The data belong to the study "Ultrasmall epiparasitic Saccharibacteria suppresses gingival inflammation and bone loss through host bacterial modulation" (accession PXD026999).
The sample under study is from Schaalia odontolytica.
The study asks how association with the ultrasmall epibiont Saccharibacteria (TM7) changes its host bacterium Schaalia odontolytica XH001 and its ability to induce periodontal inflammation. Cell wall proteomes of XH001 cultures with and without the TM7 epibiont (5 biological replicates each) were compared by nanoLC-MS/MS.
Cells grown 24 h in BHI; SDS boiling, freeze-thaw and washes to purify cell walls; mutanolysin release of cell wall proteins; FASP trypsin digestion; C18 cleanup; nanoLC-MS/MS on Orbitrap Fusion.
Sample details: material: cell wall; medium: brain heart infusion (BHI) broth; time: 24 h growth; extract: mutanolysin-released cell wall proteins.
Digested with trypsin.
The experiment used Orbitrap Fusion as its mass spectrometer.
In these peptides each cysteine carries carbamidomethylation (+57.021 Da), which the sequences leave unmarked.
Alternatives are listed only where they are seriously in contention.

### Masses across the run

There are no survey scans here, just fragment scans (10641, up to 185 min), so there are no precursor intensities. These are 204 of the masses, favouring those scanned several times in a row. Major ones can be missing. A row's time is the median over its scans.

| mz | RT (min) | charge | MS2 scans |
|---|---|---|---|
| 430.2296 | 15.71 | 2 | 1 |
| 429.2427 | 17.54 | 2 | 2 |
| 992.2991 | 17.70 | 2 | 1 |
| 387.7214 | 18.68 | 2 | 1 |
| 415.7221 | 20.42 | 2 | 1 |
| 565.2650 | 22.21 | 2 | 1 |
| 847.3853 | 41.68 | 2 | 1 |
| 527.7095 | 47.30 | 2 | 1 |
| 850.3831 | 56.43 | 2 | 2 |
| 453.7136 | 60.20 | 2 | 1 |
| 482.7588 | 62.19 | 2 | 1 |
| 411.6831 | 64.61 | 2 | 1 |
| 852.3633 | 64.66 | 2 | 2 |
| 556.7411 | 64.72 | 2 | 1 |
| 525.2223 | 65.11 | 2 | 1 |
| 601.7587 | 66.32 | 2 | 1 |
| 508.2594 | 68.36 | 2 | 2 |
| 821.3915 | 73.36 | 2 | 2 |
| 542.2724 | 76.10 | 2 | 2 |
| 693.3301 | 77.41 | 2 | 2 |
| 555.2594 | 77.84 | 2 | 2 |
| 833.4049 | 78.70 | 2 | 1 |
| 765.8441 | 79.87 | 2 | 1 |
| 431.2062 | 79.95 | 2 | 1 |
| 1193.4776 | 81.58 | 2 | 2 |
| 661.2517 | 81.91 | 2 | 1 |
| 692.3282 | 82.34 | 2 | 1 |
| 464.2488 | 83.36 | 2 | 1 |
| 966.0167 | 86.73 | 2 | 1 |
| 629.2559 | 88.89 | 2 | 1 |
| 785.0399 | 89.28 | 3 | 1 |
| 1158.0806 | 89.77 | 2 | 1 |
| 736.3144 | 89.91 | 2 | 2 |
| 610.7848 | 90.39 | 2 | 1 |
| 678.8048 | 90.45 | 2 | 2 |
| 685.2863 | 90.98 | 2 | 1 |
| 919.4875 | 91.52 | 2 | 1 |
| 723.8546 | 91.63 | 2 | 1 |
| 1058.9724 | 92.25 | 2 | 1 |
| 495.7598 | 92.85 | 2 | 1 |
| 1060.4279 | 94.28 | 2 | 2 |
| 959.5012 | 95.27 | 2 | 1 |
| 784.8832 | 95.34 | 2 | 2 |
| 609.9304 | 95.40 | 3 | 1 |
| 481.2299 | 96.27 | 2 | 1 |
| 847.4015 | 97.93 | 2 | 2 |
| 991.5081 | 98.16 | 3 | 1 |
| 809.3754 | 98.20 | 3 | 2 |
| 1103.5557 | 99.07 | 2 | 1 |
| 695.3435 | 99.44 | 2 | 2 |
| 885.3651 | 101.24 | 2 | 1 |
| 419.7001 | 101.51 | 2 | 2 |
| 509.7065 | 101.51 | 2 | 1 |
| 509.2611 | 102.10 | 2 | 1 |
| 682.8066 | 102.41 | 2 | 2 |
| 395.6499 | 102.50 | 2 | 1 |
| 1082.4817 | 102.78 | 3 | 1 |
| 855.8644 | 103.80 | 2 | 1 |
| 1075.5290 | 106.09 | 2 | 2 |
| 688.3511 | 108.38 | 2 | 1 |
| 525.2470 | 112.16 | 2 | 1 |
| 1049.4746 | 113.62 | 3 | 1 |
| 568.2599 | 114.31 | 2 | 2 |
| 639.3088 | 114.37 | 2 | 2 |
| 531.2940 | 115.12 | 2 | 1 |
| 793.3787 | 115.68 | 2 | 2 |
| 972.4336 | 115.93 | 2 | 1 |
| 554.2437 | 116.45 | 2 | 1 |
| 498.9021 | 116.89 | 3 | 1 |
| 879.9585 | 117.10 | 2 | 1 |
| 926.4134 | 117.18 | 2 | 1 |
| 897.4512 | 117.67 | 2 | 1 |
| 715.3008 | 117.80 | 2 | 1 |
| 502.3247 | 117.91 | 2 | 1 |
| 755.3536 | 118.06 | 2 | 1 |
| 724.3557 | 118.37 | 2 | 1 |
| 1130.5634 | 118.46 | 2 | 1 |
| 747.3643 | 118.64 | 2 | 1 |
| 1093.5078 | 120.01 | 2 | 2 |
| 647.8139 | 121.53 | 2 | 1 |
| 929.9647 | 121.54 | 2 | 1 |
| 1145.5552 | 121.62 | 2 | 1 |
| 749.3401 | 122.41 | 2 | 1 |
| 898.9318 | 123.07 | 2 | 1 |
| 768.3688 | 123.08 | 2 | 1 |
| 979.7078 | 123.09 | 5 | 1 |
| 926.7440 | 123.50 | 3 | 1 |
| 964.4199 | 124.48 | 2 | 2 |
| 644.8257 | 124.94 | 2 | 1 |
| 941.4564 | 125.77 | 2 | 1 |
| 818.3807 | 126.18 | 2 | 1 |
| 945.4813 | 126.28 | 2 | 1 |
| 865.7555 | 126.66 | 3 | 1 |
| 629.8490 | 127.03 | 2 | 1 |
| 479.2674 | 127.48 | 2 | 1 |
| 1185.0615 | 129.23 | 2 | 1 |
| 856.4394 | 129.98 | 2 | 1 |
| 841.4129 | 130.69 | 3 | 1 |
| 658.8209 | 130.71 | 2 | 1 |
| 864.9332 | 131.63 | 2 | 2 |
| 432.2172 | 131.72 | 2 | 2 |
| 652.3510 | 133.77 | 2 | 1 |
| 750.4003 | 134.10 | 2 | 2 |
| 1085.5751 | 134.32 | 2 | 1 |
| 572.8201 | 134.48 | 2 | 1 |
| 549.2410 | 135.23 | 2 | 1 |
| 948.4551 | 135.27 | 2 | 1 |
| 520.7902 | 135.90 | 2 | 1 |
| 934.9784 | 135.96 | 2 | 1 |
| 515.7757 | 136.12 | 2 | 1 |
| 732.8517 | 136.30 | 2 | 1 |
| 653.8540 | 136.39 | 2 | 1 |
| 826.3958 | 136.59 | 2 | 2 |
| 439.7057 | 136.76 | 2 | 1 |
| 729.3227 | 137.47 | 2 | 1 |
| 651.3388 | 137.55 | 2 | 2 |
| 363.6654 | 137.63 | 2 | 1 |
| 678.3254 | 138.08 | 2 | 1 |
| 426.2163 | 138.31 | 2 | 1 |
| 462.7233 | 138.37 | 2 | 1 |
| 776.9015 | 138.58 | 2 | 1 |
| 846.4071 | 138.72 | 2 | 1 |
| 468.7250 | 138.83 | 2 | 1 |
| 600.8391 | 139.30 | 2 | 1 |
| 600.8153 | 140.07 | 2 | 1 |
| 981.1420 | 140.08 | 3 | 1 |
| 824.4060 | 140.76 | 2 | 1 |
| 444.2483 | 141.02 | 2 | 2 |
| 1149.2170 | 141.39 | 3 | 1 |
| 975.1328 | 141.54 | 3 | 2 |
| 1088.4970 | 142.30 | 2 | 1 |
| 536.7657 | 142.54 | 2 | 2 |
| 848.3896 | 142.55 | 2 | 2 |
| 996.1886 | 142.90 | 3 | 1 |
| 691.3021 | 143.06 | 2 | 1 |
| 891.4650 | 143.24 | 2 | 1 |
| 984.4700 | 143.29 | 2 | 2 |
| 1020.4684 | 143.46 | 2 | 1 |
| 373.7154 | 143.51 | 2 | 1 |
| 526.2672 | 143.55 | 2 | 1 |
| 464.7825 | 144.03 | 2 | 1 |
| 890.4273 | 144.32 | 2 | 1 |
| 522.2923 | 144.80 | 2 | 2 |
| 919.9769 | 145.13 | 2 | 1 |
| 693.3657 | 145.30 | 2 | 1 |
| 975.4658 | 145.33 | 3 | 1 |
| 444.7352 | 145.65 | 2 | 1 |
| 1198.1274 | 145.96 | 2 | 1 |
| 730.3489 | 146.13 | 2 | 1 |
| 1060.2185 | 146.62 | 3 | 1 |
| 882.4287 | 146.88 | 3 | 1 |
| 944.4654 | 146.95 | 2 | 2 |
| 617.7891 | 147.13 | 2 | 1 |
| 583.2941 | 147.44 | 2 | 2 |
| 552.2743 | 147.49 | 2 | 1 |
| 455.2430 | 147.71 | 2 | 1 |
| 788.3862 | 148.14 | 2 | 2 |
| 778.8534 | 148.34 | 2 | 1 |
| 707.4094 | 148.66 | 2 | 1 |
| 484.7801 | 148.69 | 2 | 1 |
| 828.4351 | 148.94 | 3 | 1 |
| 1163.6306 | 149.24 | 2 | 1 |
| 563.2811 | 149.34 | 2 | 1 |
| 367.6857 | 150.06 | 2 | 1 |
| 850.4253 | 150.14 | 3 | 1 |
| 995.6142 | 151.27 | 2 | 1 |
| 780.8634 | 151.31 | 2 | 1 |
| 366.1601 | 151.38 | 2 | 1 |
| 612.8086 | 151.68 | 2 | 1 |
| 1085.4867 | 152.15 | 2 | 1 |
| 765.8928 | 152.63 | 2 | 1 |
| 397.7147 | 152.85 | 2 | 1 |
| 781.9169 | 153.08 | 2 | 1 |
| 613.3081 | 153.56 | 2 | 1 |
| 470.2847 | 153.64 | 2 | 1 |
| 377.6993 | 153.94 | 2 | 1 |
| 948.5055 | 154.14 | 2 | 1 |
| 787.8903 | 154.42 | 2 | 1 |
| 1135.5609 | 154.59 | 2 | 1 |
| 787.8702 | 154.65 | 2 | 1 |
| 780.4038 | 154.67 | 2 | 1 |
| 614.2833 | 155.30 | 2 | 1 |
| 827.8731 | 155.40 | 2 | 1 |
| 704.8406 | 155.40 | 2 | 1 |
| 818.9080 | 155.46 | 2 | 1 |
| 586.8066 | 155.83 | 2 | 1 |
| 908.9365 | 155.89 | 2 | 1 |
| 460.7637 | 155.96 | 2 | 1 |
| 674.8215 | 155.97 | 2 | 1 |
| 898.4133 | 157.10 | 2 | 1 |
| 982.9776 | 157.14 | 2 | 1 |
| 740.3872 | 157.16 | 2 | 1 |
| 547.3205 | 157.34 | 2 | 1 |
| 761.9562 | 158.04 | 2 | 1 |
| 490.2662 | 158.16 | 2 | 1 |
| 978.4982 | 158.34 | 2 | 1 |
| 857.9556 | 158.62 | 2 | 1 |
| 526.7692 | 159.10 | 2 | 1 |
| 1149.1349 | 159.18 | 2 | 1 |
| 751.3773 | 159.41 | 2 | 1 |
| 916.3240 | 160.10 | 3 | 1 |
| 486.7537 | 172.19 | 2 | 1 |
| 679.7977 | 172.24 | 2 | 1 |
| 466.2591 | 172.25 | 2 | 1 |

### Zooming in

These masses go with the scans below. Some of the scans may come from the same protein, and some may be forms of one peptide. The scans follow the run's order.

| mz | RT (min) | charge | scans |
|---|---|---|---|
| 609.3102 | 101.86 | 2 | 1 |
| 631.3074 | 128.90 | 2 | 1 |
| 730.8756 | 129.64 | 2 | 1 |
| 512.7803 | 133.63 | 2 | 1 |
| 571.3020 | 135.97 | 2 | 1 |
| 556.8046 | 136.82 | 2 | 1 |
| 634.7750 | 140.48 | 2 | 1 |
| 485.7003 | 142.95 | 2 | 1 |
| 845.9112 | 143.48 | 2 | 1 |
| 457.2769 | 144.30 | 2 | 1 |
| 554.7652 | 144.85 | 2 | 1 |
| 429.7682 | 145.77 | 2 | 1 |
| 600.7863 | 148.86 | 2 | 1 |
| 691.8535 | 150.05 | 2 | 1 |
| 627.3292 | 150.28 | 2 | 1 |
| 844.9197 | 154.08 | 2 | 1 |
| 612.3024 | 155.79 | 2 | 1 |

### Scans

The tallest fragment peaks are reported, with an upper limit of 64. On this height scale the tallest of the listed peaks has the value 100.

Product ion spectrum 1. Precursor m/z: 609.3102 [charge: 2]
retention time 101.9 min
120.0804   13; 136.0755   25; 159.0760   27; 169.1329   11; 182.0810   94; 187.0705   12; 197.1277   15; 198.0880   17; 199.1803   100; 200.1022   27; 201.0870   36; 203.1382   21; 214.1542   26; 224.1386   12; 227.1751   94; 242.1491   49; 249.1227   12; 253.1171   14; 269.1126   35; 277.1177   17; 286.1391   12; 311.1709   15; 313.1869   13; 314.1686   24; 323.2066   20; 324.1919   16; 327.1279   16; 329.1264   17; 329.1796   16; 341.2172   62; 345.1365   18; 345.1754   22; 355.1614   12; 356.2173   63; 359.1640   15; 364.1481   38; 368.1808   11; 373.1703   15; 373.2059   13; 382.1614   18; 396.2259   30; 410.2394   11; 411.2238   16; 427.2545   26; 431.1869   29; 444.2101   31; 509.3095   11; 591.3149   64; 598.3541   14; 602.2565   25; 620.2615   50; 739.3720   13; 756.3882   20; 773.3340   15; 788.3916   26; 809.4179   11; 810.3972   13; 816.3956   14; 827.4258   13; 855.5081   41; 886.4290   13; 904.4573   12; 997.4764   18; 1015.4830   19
Sequences that fit:
1. FEAGSQPVAQIA - 75%
Protein: Cysteine desulfurase (APY09_07435, A0A0V8RQV2), if the peptide is right
Peaks accounted for: 120.0804 [F immonium]; 203.1382 [y2]; 249.1227 [a2]; 277.1177 [b2]; 313.1869 [y3-H2O]; 314.1686 [y3-NH3]; 598.3541 [y6]; 602.2565 [b6-H2O]; 620.2615 [b6]; 997.4764 [b10-H2O]; 1015.4830 [b10]

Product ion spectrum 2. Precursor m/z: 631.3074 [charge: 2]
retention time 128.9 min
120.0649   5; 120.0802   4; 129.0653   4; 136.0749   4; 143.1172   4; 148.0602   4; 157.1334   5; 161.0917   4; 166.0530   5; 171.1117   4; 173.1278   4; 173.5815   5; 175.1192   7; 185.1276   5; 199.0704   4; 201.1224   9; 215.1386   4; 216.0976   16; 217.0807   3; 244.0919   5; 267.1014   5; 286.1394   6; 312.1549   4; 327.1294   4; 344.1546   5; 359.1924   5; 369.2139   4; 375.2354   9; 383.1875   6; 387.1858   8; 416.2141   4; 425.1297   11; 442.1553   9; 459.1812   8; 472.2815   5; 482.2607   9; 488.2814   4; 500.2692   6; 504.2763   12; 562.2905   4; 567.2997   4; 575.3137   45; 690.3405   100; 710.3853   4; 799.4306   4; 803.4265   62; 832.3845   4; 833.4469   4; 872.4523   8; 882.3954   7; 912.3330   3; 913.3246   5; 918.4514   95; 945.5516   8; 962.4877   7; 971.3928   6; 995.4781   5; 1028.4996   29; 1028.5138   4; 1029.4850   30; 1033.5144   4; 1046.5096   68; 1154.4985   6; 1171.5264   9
Sequences that fit:
1. TNQDIDAETVR - 99%
Protein: Uncharacterized protein (APY09_00860, A0A0V8RY31)
Peaks accounted for: 173.1278 [int TV-CO]; 175.1192 [y1]; 199.0704 [b2-NH3]; 201.1224 [int TV]; 216.0976 [b2]; 244.0919 [int QD]; 327.1294 [b3-NH3]; 344.1546 [b3]; 375.2354 [y3]; 442.1553 [b4-NH3]; 459.1812 [b4]; 504.2763 [y4]; 575.3137 [y5]; 690.3405 [y6]; 803.4265 [y7]; 918.4514 [y8]; 971.3928 [b9-NH3]; 1028.4996 [y9-H2O]; 1029.4850 [y9-NH3]; 1046.5096 [y9]

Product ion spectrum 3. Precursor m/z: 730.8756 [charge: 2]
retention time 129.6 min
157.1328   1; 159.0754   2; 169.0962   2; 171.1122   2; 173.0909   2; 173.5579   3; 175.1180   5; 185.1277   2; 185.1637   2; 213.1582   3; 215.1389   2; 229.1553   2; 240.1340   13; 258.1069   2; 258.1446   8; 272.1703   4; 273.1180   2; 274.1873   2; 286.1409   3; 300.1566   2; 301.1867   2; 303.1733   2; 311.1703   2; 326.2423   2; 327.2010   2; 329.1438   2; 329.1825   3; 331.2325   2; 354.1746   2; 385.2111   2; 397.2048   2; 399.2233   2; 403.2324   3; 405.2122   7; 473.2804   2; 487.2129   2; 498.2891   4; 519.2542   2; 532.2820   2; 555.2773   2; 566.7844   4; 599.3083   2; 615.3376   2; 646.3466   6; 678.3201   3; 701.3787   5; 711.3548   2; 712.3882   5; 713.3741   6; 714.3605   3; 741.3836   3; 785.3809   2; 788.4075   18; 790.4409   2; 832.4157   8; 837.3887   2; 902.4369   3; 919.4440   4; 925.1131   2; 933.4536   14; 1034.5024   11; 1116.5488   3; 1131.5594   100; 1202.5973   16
Sequences that fit:
1. ASVAPTTTAQEIDR selected as M+1 - 99%
Protein: Cysteine desulfurase (APY09_07435, A0A0V8RQV2)
Peaks accounted for: 159.0754 [b2]; 169.0962 [int AP]; 171.1122 [int VA]; 173.0909 [int TA]; 175.1180 [y1]; 240.1340 [b3-H2O]; 258.1069 [int QE]; 258.1446 [b3]; 273.1180 [y2-NH3]; 300.1566 [int PTT]; 301.1867 [a4]; 311.1703 [b4-H2O]; 329.1438 [int AQE]; 329.1825 [b4]; 403.2324 [y3]; 532.2820 [y4]; 711.3548 [b8-H2O]; 832.4157 [y7]; 933.4536 [y8]; 1034.5024 [y9]; 1131.5594 [y10]; 1202.5973 [y11]

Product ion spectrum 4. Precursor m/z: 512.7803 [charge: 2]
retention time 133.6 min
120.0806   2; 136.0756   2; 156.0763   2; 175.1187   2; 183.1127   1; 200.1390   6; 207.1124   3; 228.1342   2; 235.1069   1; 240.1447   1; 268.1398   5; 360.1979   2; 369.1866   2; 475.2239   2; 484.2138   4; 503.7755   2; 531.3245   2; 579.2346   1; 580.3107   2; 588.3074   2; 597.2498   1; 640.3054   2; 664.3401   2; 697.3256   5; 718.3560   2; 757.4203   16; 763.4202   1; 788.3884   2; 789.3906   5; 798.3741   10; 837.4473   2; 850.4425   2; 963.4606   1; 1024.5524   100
Sequences that fit:
1. [-17.0265]-QRPEAVVSR - 99%
Protein: Uncharacterized protein (APY09_00860, A0A0V8RY31)
Peaks accounted for: 175.1187 [y1]; 240.1447 [a2]; 268.1398 [b2]; 503.7755 [precursor-H2O++]; 531.3245 [y5]; 664.3401 [b6]; 757.4203 [y7]; 850.4425 [b8]; 1024.5524 [precursor]

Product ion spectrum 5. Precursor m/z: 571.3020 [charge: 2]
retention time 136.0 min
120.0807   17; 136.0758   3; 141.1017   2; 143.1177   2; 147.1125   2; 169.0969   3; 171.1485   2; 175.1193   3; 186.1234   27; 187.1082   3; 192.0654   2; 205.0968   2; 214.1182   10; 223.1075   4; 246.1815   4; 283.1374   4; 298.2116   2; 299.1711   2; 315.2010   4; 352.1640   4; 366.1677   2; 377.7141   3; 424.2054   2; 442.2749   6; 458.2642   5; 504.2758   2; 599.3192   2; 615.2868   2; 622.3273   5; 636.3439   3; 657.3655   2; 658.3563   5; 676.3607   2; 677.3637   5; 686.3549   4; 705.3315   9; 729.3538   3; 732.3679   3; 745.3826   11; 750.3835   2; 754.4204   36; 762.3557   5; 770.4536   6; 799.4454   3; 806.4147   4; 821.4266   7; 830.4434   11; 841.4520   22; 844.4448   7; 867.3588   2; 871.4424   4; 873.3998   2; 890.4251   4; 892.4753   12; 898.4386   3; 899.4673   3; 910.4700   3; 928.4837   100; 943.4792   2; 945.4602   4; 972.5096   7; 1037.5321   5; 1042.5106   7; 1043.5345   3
Sequences that fit:
1. NVSSPNTPGLR - 99%
Protein: Dihydroorotate dehydrogenase (quinone) (APY09_06990, A0A0V8RSY9)
Peaks accounted for: 169.0969 [int VS-H2O]; 175.1193 [y1]; 186.1234 [a2]; 187.1082 [int VS]; 214.1182 [b2]; 283.1374 [b3-H2O]; 377.7141 [y7++]; 442.2749 [y4]; 657.3655 [y6]; 754.4204 [y7]; 841.4520 [y8]; 910.4700 [y9-H2O]; 928.4837 [y9]

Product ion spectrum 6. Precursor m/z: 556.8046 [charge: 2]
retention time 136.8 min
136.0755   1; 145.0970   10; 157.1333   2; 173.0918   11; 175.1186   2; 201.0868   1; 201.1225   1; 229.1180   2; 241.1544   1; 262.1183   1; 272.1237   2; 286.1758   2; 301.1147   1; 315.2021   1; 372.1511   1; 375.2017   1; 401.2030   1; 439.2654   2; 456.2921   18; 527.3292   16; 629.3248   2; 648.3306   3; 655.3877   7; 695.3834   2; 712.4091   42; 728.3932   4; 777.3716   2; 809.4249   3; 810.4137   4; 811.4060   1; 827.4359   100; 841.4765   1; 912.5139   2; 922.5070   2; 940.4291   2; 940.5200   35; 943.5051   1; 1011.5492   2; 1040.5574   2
Sequences that fit:
1. TAIDGQAPALR - 99%
Protein: Fe-S cluster assembly ATPase SufC (sufC, A0A2I1I307)
Peaks accounted for: 145.0970 [a2]; 173.0918 [b2]; 175.1186 [y1]; 201.1225 [int ID-CO]; 229.1180 [int ID]; 286.1758 [b3]; 301.1147 [int DGQ]; 372.1511 [int DGQA]; 401.2030 [b4]; 439.2654 [y4-NH3]; 456.2921 [y4]; 527.3292 [y5]; 655.3877 [y6]; 695.3834 [y7-NH3]; 712.4091 [y7]; 809.4249 [y8-H2O]; 810.4137 [y8-NH3]; 827.4359 [y8]; 922.5070 [y9-H2O]; 940.5200 [y9]; 1011.5492 [y10]

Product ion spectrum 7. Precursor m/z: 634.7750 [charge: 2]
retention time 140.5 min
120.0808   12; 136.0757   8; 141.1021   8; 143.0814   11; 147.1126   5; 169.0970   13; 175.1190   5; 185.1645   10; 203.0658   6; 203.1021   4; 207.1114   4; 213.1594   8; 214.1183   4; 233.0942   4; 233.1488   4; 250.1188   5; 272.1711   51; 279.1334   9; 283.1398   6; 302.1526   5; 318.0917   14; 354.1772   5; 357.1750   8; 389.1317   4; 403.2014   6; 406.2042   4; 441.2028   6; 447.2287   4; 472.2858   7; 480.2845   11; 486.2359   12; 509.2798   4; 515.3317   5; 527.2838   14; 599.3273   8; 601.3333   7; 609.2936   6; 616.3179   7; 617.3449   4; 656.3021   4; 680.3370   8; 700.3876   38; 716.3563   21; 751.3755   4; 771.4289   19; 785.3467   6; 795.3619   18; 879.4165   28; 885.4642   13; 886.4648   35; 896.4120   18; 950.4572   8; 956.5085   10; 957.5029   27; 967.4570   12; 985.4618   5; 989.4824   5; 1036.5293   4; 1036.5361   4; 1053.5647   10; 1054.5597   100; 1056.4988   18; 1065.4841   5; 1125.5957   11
Sequences that fit:
1. GDEATDAFESAR - 90%
Protein: Cysteine desulfurase (APY09_07435, A0A0V8RQV2)
Peaks accounted for: 120.0808 [F immonium]; 175.1190 [y1]; 609.2936 [y5]; 680.3370 [y6]; 795.3619 [y7]; 896.4120 [y8]; 967.4570 [y9]

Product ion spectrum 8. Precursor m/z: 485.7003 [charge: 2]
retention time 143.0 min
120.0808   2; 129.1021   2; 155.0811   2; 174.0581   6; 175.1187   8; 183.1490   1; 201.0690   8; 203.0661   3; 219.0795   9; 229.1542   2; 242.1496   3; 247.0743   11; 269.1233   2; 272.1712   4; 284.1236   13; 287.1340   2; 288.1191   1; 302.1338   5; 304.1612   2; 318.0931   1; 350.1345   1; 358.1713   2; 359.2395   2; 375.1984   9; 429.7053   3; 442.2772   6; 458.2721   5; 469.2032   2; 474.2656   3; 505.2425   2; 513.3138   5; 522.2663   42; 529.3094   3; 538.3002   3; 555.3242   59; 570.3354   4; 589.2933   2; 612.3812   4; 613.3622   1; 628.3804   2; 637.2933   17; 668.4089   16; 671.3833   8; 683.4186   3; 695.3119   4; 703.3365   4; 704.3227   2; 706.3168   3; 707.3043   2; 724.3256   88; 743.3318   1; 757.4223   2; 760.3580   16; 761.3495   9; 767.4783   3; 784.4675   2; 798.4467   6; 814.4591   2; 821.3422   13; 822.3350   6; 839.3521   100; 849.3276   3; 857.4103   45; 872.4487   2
Sequences that fit:
1. MDSDFAER - 99%
Protein: Fe-S cluster assembly ATPase SufC (sufC, A0A2I1I307)
Peaks accounted for: 120.0808 [F immonium]; 175.1187 [y1]; 203.0661 [int DS]; 219.0795 [a2]; 247.0743 [b2]; 287.1340 [y2-NH3]; 304.1612 [y2]; 318.0931 [int DSD]; 350.1345 [int SDF]; 358.1713 [y3-NH3]; 375.1984 [y3]; 505.2425 [y4-NH3]; 522.2663 [y4]; 637.2933 [y5]; 706.3168 [y6-H2O]; 707.3043 [y6-NH3]; 724.3256 [y6]; 821.3422 [y7-H2O]; 839.3521 [y7]

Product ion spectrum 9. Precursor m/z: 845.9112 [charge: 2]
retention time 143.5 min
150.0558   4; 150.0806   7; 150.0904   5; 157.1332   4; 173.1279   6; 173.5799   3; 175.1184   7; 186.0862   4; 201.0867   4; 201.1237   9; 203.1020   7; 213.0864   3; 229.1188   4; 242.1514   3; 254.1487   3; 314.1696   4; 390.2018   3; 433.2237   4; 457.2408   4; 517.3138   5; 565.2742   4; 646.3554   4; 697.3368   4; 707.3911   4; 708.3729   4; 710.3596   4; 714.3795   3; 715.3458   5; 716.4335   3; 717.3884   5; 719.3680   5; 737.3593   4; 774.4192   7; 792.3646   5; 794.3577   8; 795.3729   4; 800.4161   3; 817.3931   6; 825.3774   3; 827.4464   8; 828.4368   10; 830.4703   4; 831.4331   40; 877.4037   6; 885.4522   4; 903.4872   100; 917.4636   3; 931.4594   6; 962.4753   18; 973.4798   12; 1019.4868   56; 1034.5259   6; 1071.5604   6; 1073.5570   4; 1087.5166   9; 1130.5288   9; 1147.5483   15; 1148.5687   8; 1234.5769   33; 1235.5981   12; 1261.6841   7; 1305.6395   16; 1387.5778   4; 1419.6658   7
Sequences that fit:
1. SIANASQGMGGAESAALR - 99%
Protein: Cysteine desulfurase (APY09_07435, A0A0V8RQV2)
Peaks accounted for: 173.1279 [a2]; 175.1184 [y1]; 186.0862 [int AN]; 201.0867 [int AE]; 201.1237 [b2]; 254.1487 [b3-H2O]; 457.2408 [b5]; 517.3138 [y5]; 565.2742 [y12-H2O++]; 646.3554 [y6]; 717.3884 [y7]; 774.4192 [y8]; 831.4331 [y9]; 962.4753 [y10]; 1019.4868 [y11]; 1130.5288 [y12-NH3]; 1147.5483 [y12]; 1234.5769 [y13]; 1305.6395 [y14]; 1419.6658 [y15]

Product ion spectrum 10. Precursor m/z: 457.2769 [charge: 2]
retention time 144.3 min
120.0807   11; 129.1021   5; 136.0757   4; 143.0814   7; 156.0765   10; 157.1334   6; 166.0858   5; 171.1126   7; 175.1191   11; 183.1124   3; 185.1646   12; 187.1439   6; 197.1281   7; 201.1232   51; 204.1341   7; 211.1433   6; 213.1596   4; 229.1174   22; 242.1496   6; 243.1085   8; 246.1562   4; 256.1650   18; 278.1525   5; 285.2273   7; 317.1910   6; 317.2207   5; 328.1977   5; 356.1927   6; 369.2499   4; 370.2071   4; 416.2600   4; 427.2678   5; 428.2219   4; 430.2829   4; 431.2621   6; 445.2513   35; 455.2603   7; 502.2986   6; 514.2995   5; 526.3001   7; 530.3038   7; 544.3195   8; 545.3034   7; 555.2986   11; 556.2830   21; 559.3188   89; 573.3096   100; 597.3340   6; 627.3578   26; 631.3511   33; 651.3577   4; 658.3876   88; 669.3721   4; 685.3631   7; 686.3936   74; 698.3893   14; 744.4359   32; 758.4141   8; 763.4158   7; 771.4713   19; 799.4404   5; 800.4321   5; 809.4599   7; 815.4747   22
Sequences that fit:
1. AAIVGANIGK - 99%
Protein: Dihydroorotate dehydrogenase (quinone) (APY09_06990, A0A0V8RSY9)
Peaks accounted for: 129.1021 [y1-H2O]; 143.0814 [b2]; 204.1341 [y2]; 243.1085 [int GAN]; 256.1650 [b3]; 317.2207 [y3]; 356.1927 [int GANI]; 431.2621 [y4]; 502.2986 [y5]; 559.3188 [y6]; 597.3340 [b7]; 658.3876 [y7]; 771.4713 [y8]

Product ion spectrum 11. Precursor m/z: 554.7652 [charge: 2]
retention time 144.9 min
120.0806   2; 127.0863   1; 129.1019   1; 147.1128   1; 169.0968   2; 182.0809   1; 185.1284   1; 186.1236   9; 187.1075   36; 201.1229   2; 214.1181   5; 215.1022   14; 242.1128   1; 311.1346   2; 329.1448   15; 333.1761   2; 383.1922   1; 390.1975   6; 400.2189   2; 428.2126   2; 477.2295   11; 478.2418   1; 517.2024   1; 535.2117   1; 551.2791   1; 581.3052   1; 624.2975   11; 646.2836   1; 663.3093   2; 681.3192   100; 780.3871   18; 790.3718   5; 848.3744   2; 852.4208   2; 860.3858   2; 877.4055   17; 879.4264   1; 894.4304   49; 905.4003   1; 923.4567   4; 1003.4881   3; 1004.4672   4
Sequences that fit:
1. DVNVGFSGGEK - 99%
Protein: Fe-S cluster assembly ATPase SufC (sufC, A0A2I1I307)
Peaks accounted for: 120.0806 [F immonium]; 129.1019 [y1-H2O]; 147.1128 [y1]; 186.1236 [int VN-CO]; 187.1075 [a2]; 214.1181 [int VN]; 215.1022 [b2]; 311.1346 [b3-H2O]; 329.1448 [b3]; 333.1761 [y3]; 390.1975 [y4]; 400.2189 [a4]; 428.2126 [b4]; 477.2295 [y5]; 624.2975 [y6]; 663.3093 [y7-H2O]; 681.3192 [y7]; 780.3871 [y8]; 877.4055 [y9-NH3]; 894.4304 [y9]

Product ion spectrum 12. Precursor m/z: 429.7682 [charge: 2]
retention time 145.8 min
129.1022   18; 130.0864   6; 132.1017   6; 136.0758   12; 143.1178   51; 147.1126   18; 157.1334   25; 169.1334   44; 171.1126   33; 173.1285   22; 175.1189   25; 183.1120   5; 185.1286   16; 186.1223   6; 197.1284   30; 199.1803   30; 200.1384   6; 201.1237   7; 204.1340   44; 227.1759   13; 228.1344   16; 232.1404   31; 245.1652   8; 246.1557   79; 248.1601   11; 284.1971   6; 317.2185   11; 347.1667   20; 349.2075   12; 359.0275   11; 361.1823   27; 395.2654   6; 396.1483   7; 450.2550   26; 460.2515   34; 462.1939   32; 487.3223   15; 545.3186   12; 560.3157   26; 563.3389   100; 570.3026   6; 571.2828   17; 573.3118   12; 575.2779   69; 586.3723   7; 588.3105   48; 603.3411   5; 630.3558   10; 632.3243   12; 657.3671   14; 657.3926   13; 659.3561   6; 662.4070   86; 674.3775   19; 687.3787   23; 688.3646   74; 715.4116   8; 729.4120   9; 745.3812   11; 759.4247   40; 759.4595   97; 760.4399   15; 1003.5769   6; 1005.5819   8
Sequences that fit:
1. VPVLTTTK - 99%
Protein: Uncharacterized protein (APY09_00860, A0A0V8RY31)
Peaks accounted for: 129.1022 [y1-H2O]; 130.0864 [y1-NH3]; 147.1126 [y1]; 169.1334 [a2]; 197.1284 [b2]; 248.1601 [y2]; 349.2075 [y3]; 450.2550 [y4]; 563.3389 [y5]; 662.4070 [y6]; 759.4595 [y7]

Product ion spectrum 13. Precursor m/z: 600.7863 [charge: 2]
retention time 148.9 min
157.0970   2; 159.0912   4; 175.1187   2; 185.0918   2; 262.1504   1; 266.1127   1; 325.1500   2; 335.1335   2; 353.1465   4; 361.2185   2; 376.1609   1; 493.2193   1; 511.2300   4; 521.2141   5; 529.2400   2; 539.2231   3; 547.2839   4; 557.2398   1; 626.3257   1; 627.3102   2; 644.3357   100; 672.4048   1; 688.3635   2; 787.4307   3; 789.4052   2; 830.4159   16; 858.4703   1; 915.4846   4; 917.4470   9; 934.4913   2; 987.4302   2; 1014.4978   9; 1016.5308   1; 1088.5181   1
Sequences that fit:
1. EGPSWPGEVSR - 99%
Protein: Dihydroorotate dehydrogenase (quinone) (APY09_06990, A0A0V8RSY9)
Peaks accounted for: 157.0970 [int PS-CO]; 159.0912 [W immonium]; 175.1187 [y1]; 185.0918 [int PS]; 262.1504 [y2]; 266.1127 [b3-H2O]; 353.1465 [b4-H2O]; 361.2185 [y3]; 529.2400 [a5]; 539.2231 [b5-H2O]; 547.2839 [y5]; 557.2398 [b5]; 626.3257 [y6-H2O]; 627.3102 [y6-NH3]; 644.3357 [y6]; 830.4159 [y7]; 917.4470 [y8]; 1014.4978 [y9]

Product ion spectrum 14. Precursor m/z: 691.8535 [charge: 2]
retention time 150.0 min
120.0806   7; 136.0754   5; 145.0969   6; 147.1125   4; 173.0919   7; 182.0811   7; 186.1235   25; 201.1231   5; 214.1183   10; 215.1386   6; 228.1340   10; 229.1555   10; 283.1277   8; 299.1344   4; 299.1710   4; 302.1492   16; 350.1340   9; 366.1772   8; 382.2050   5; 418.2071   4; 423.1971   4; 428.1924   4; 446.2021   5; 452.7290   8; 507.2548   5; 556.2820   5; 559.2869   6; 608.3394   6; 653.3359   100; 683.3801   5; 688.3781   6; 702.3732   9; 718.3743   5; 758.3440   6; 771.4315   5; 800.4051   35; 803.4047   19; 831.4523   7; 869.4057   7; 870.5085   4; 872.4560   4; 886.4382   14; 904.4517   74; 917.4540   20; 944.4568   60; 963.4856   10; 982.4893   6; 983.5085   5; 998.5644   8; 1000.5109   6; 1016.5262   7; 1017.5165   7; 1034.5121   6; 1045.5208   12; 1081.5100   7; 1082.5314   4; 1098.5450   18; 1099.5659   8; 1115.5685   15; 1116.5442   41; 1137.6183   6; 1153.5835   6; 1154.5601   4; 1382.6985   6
Sequences that fit:
1. DLHVSVETAEGPK selected as M+1 - 60%
Protein: Fe-S cluster assembly ATPase SufC (sufC, A0A2I1I307), if the peptide is right
Peaks accounted for: 147.1125 [y1]; 201.1231 [a2]; 366.1772 [b3]; 917.4540 [y9]; 1016.5262 [y10]; 1081.5100 [b10]; 1153.5835 [y11]

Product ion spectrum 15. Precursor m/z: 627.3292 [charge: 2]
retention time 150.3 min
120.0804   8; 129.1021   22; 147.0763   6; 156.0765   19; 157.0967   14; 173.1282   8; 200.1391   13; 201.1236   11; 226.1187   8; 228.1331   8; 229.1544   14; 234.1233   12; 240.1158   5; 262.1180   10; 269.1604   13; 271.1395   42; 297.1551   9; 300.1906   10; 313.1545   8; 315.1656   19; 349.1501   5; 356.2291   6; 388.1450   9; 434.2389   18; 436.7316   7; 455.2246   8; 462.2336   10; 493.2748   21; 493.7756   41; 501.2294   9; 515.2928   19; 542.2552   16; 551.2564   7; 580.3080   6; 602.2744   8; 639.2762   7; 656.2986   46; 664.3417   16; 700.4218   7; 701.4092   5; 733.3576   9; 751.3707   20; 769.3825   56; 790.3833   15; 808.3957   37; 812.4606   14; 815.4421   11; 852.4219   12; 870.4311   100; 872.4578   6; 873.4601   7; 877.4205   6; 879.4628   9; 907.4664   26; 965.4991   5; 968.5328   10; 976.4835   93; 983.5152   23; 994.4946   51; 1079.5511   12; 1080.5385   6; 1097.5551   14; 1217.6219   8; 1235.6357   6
Sequences that fit:
1. GVNLTINSGEIH - 99%
Protein: Fe-S cluster assembly ATPase SufC (sufC, A0A2I1I307)
Peaks accounted for: 129.1021 [a2]; 156.0765 [y1]; 157.0967 [b2]; 269.1604 [y2]; 271.1395 [b3]; 297.1551 [int INS-H2O]; 315.1656 [int INS]; 388.1450 [int NSGE]; 455.2246 [y4]; 542.2552 [y5]; 639.2762 [y6-NH3]; 656.2986 [y6]; 751.3707 [y7-H2O]; 769.3825 [y7]; 852.4219 [y8-H2O]; 870.4311 [y8]; 965.4991 [y9-H2O]; 983.5152 [y9]; 1079.5511 [y10-H2O]; 1080.5385 [y10-NH3]; 1097.5551 [y10]

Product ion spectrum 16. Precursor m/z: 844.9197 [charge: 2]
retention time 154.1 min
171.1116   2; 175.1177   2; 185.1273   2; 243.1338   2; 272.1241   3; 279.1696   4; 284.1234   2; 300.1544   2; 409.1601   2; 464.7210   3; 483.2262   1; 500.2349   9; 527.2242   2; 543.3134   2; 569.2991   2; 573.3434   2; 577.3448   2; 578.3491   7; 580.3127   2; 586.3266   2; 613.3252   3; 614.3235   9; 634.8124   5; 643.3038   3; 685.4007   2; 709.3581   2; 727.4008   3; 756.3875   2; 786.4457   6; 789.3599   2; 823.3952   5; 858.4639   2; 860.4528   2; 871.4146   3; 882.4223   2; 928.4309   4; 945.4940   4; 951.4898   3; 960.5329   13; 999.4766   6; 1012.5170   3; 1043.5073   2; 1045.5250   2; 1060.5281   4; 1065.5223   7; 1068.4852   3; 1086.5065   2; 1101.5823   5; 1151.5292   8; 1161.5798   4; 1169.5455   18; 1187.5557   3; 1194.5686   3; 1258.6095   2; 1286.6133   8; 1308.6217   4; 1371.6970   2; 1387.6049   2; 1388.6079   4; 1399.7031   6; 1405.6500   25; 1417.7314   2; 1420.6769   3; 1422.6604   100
Sequences that fit:
1. AVLDETDSGLDVDALR - 90%
Protein: Fe-S cluster assembly ATPase SufC (sufC, A0A2I1I307)
Peaks accounted for: 171.1116 [b2]; 175.1177 [y1]; 573.3434 [y5]; 858.4639 [y8]; 945.4940 [y9]; 1043.5073 [y10-NH3]; 1060.5281 [y10]; 1161.5798 [y11]; 1388.6079 [y13-NH3]; 1405.6500 [y13]

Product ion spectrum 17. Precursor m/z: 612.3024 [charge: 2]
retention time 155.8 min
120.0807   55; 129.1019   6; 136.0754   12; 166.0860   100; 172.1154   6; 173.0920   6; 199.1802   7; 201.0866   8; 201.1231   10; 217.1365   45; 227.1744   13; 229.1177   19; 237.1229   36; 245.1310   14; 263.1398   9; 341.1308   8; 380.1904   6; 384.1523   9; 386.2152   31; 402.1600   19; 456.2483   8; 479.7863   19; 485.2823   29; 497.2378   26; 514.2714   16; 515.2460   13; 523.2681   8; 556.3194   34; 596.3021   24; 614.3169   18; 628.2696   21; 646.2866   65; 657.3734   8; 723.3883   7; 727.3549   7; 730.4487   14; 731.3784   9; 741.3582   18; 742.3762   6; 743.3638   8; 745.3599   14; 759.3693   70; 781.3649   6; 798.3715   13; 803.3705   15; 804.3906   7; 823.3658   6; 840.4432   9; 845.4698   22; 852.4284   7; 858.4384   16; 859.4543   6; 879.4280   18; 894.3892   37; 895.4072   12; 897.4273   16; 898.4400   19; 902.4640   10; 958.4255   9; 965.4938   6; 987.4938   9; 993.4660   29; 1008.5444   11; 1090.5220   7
Sequences that fit:
1. MISAGADLVEAF - 99%
Protein: Dihydroorotate dehydrogenase (quinone) (APY09_06990, A0A0V8RSY9)
Peaks accounted for: 120.0807 [F immonium]; 166.0860 [y1]; 217.1365 [a2]; 237.1229 [y2]; 245.1310 [b2]; 628.2696 [b7-H2O]; 646.2866 [b7]; 731.3784 [a8]; 741.3582 [b8-H2O]; 759.3693 [b8]; 858.4384 [b9]

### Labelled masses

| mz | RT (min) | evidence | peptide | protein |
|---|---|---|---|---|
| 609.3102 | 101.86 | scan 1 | FEAGSQPVAQIA (uncertain) | Cysteine desulfurase (A0A0V8RQV2), if the peptide is right |
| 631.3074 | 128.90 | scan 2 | TNQDIDAETVR | Uncharacterized protein (A0A0V8RY31) |
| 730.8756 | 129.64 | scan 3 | ASVAPTTTAQEIDR selected as M+1 | Cysteine desulfurase (A0A0V8RQV2) |
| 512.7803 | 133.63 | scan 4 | [-17.0265]-QRPEAVVSR | Uncharacterized protein (A0A0V8RY31) |
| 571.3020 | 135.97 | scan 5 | NVSSPNTPGLR | Dihydroorotate dehydrogenase (quinone) (A0A0V8RSY9) |
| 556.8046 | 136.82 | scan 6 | TAIDGQAPALR | sufC |
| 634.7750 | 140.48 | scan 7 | GDEATDAFESAR | Cysteine desulfurase (A0A0V8RQV2) |
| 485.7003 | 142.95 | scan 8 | MDSDFAER | sufC |
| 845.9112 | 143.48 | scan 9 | SIANASQGMGGAESAALR | Cysteine desulfurase (A0A0V8RQV2) |
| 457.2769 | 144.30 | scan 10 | AAIVGANIGK | Dihydroorotate dehydrogenase (quinone) (A0A0V8RSY9) |
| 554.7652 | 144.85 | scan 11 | DVNVGFSGGEK | sufC |
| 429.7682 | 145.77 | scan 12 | VPVLTTTK | Uncharacterized protein (A0A0V8RY31) |
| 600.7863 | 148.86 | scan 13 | EGPSWPGEVSR | Dihydroorotate dehydrogenase (quinone) (A0A0V8RSY9) |
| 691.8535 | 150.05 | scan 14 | DLHVSVETAEGPK selected as M+1 (uncertain) | sufC, if the peptide is right |
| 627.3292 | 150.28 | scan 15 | GVNLTINSGEIH | sufC |
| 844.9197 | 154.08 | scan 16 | AVLDETDSGLDVDALR | sufC |
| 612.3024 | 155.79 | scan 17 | MISAGADLVEAF | Dihydroorotate dehydrogenase (quinone) (A0A0V8RSY9) |

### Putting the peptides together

- Scans 2, 4 and 12: 3 peptides of Uncharacterized protein (APY09_00860, A0A0V8RY31). These scans cover residues 237-253 and 280-290 of its 310 residues.
- Scans 3, 7 and 9: 3 peptides of Cysteine desulfurase (APY09_07435, A0A0V8RQV2). These scans cover residues 68-79, 109-126 and 398-411 of its 425 residues. Scan 1 may belong here too.
- Scans 5, 10, 13 and 17: 4 peptides of Dihydroorotate dehydrogenase (quinone) (APY09_06990, A0A0V8RSY9). These scans cover residues 158-167, 197-207, 322-333 and 339-349 of its 354 residues.
- Scans 6, 8, 11, 15 and 16: 5 peptides of Fe-S cluster assembly ATPase SufC (sufC, A0A2I1I307). These scans cover residues 25-36, 110-120, 135-153 and 169-184 of its 250 residues. Scan 14 may belong here too.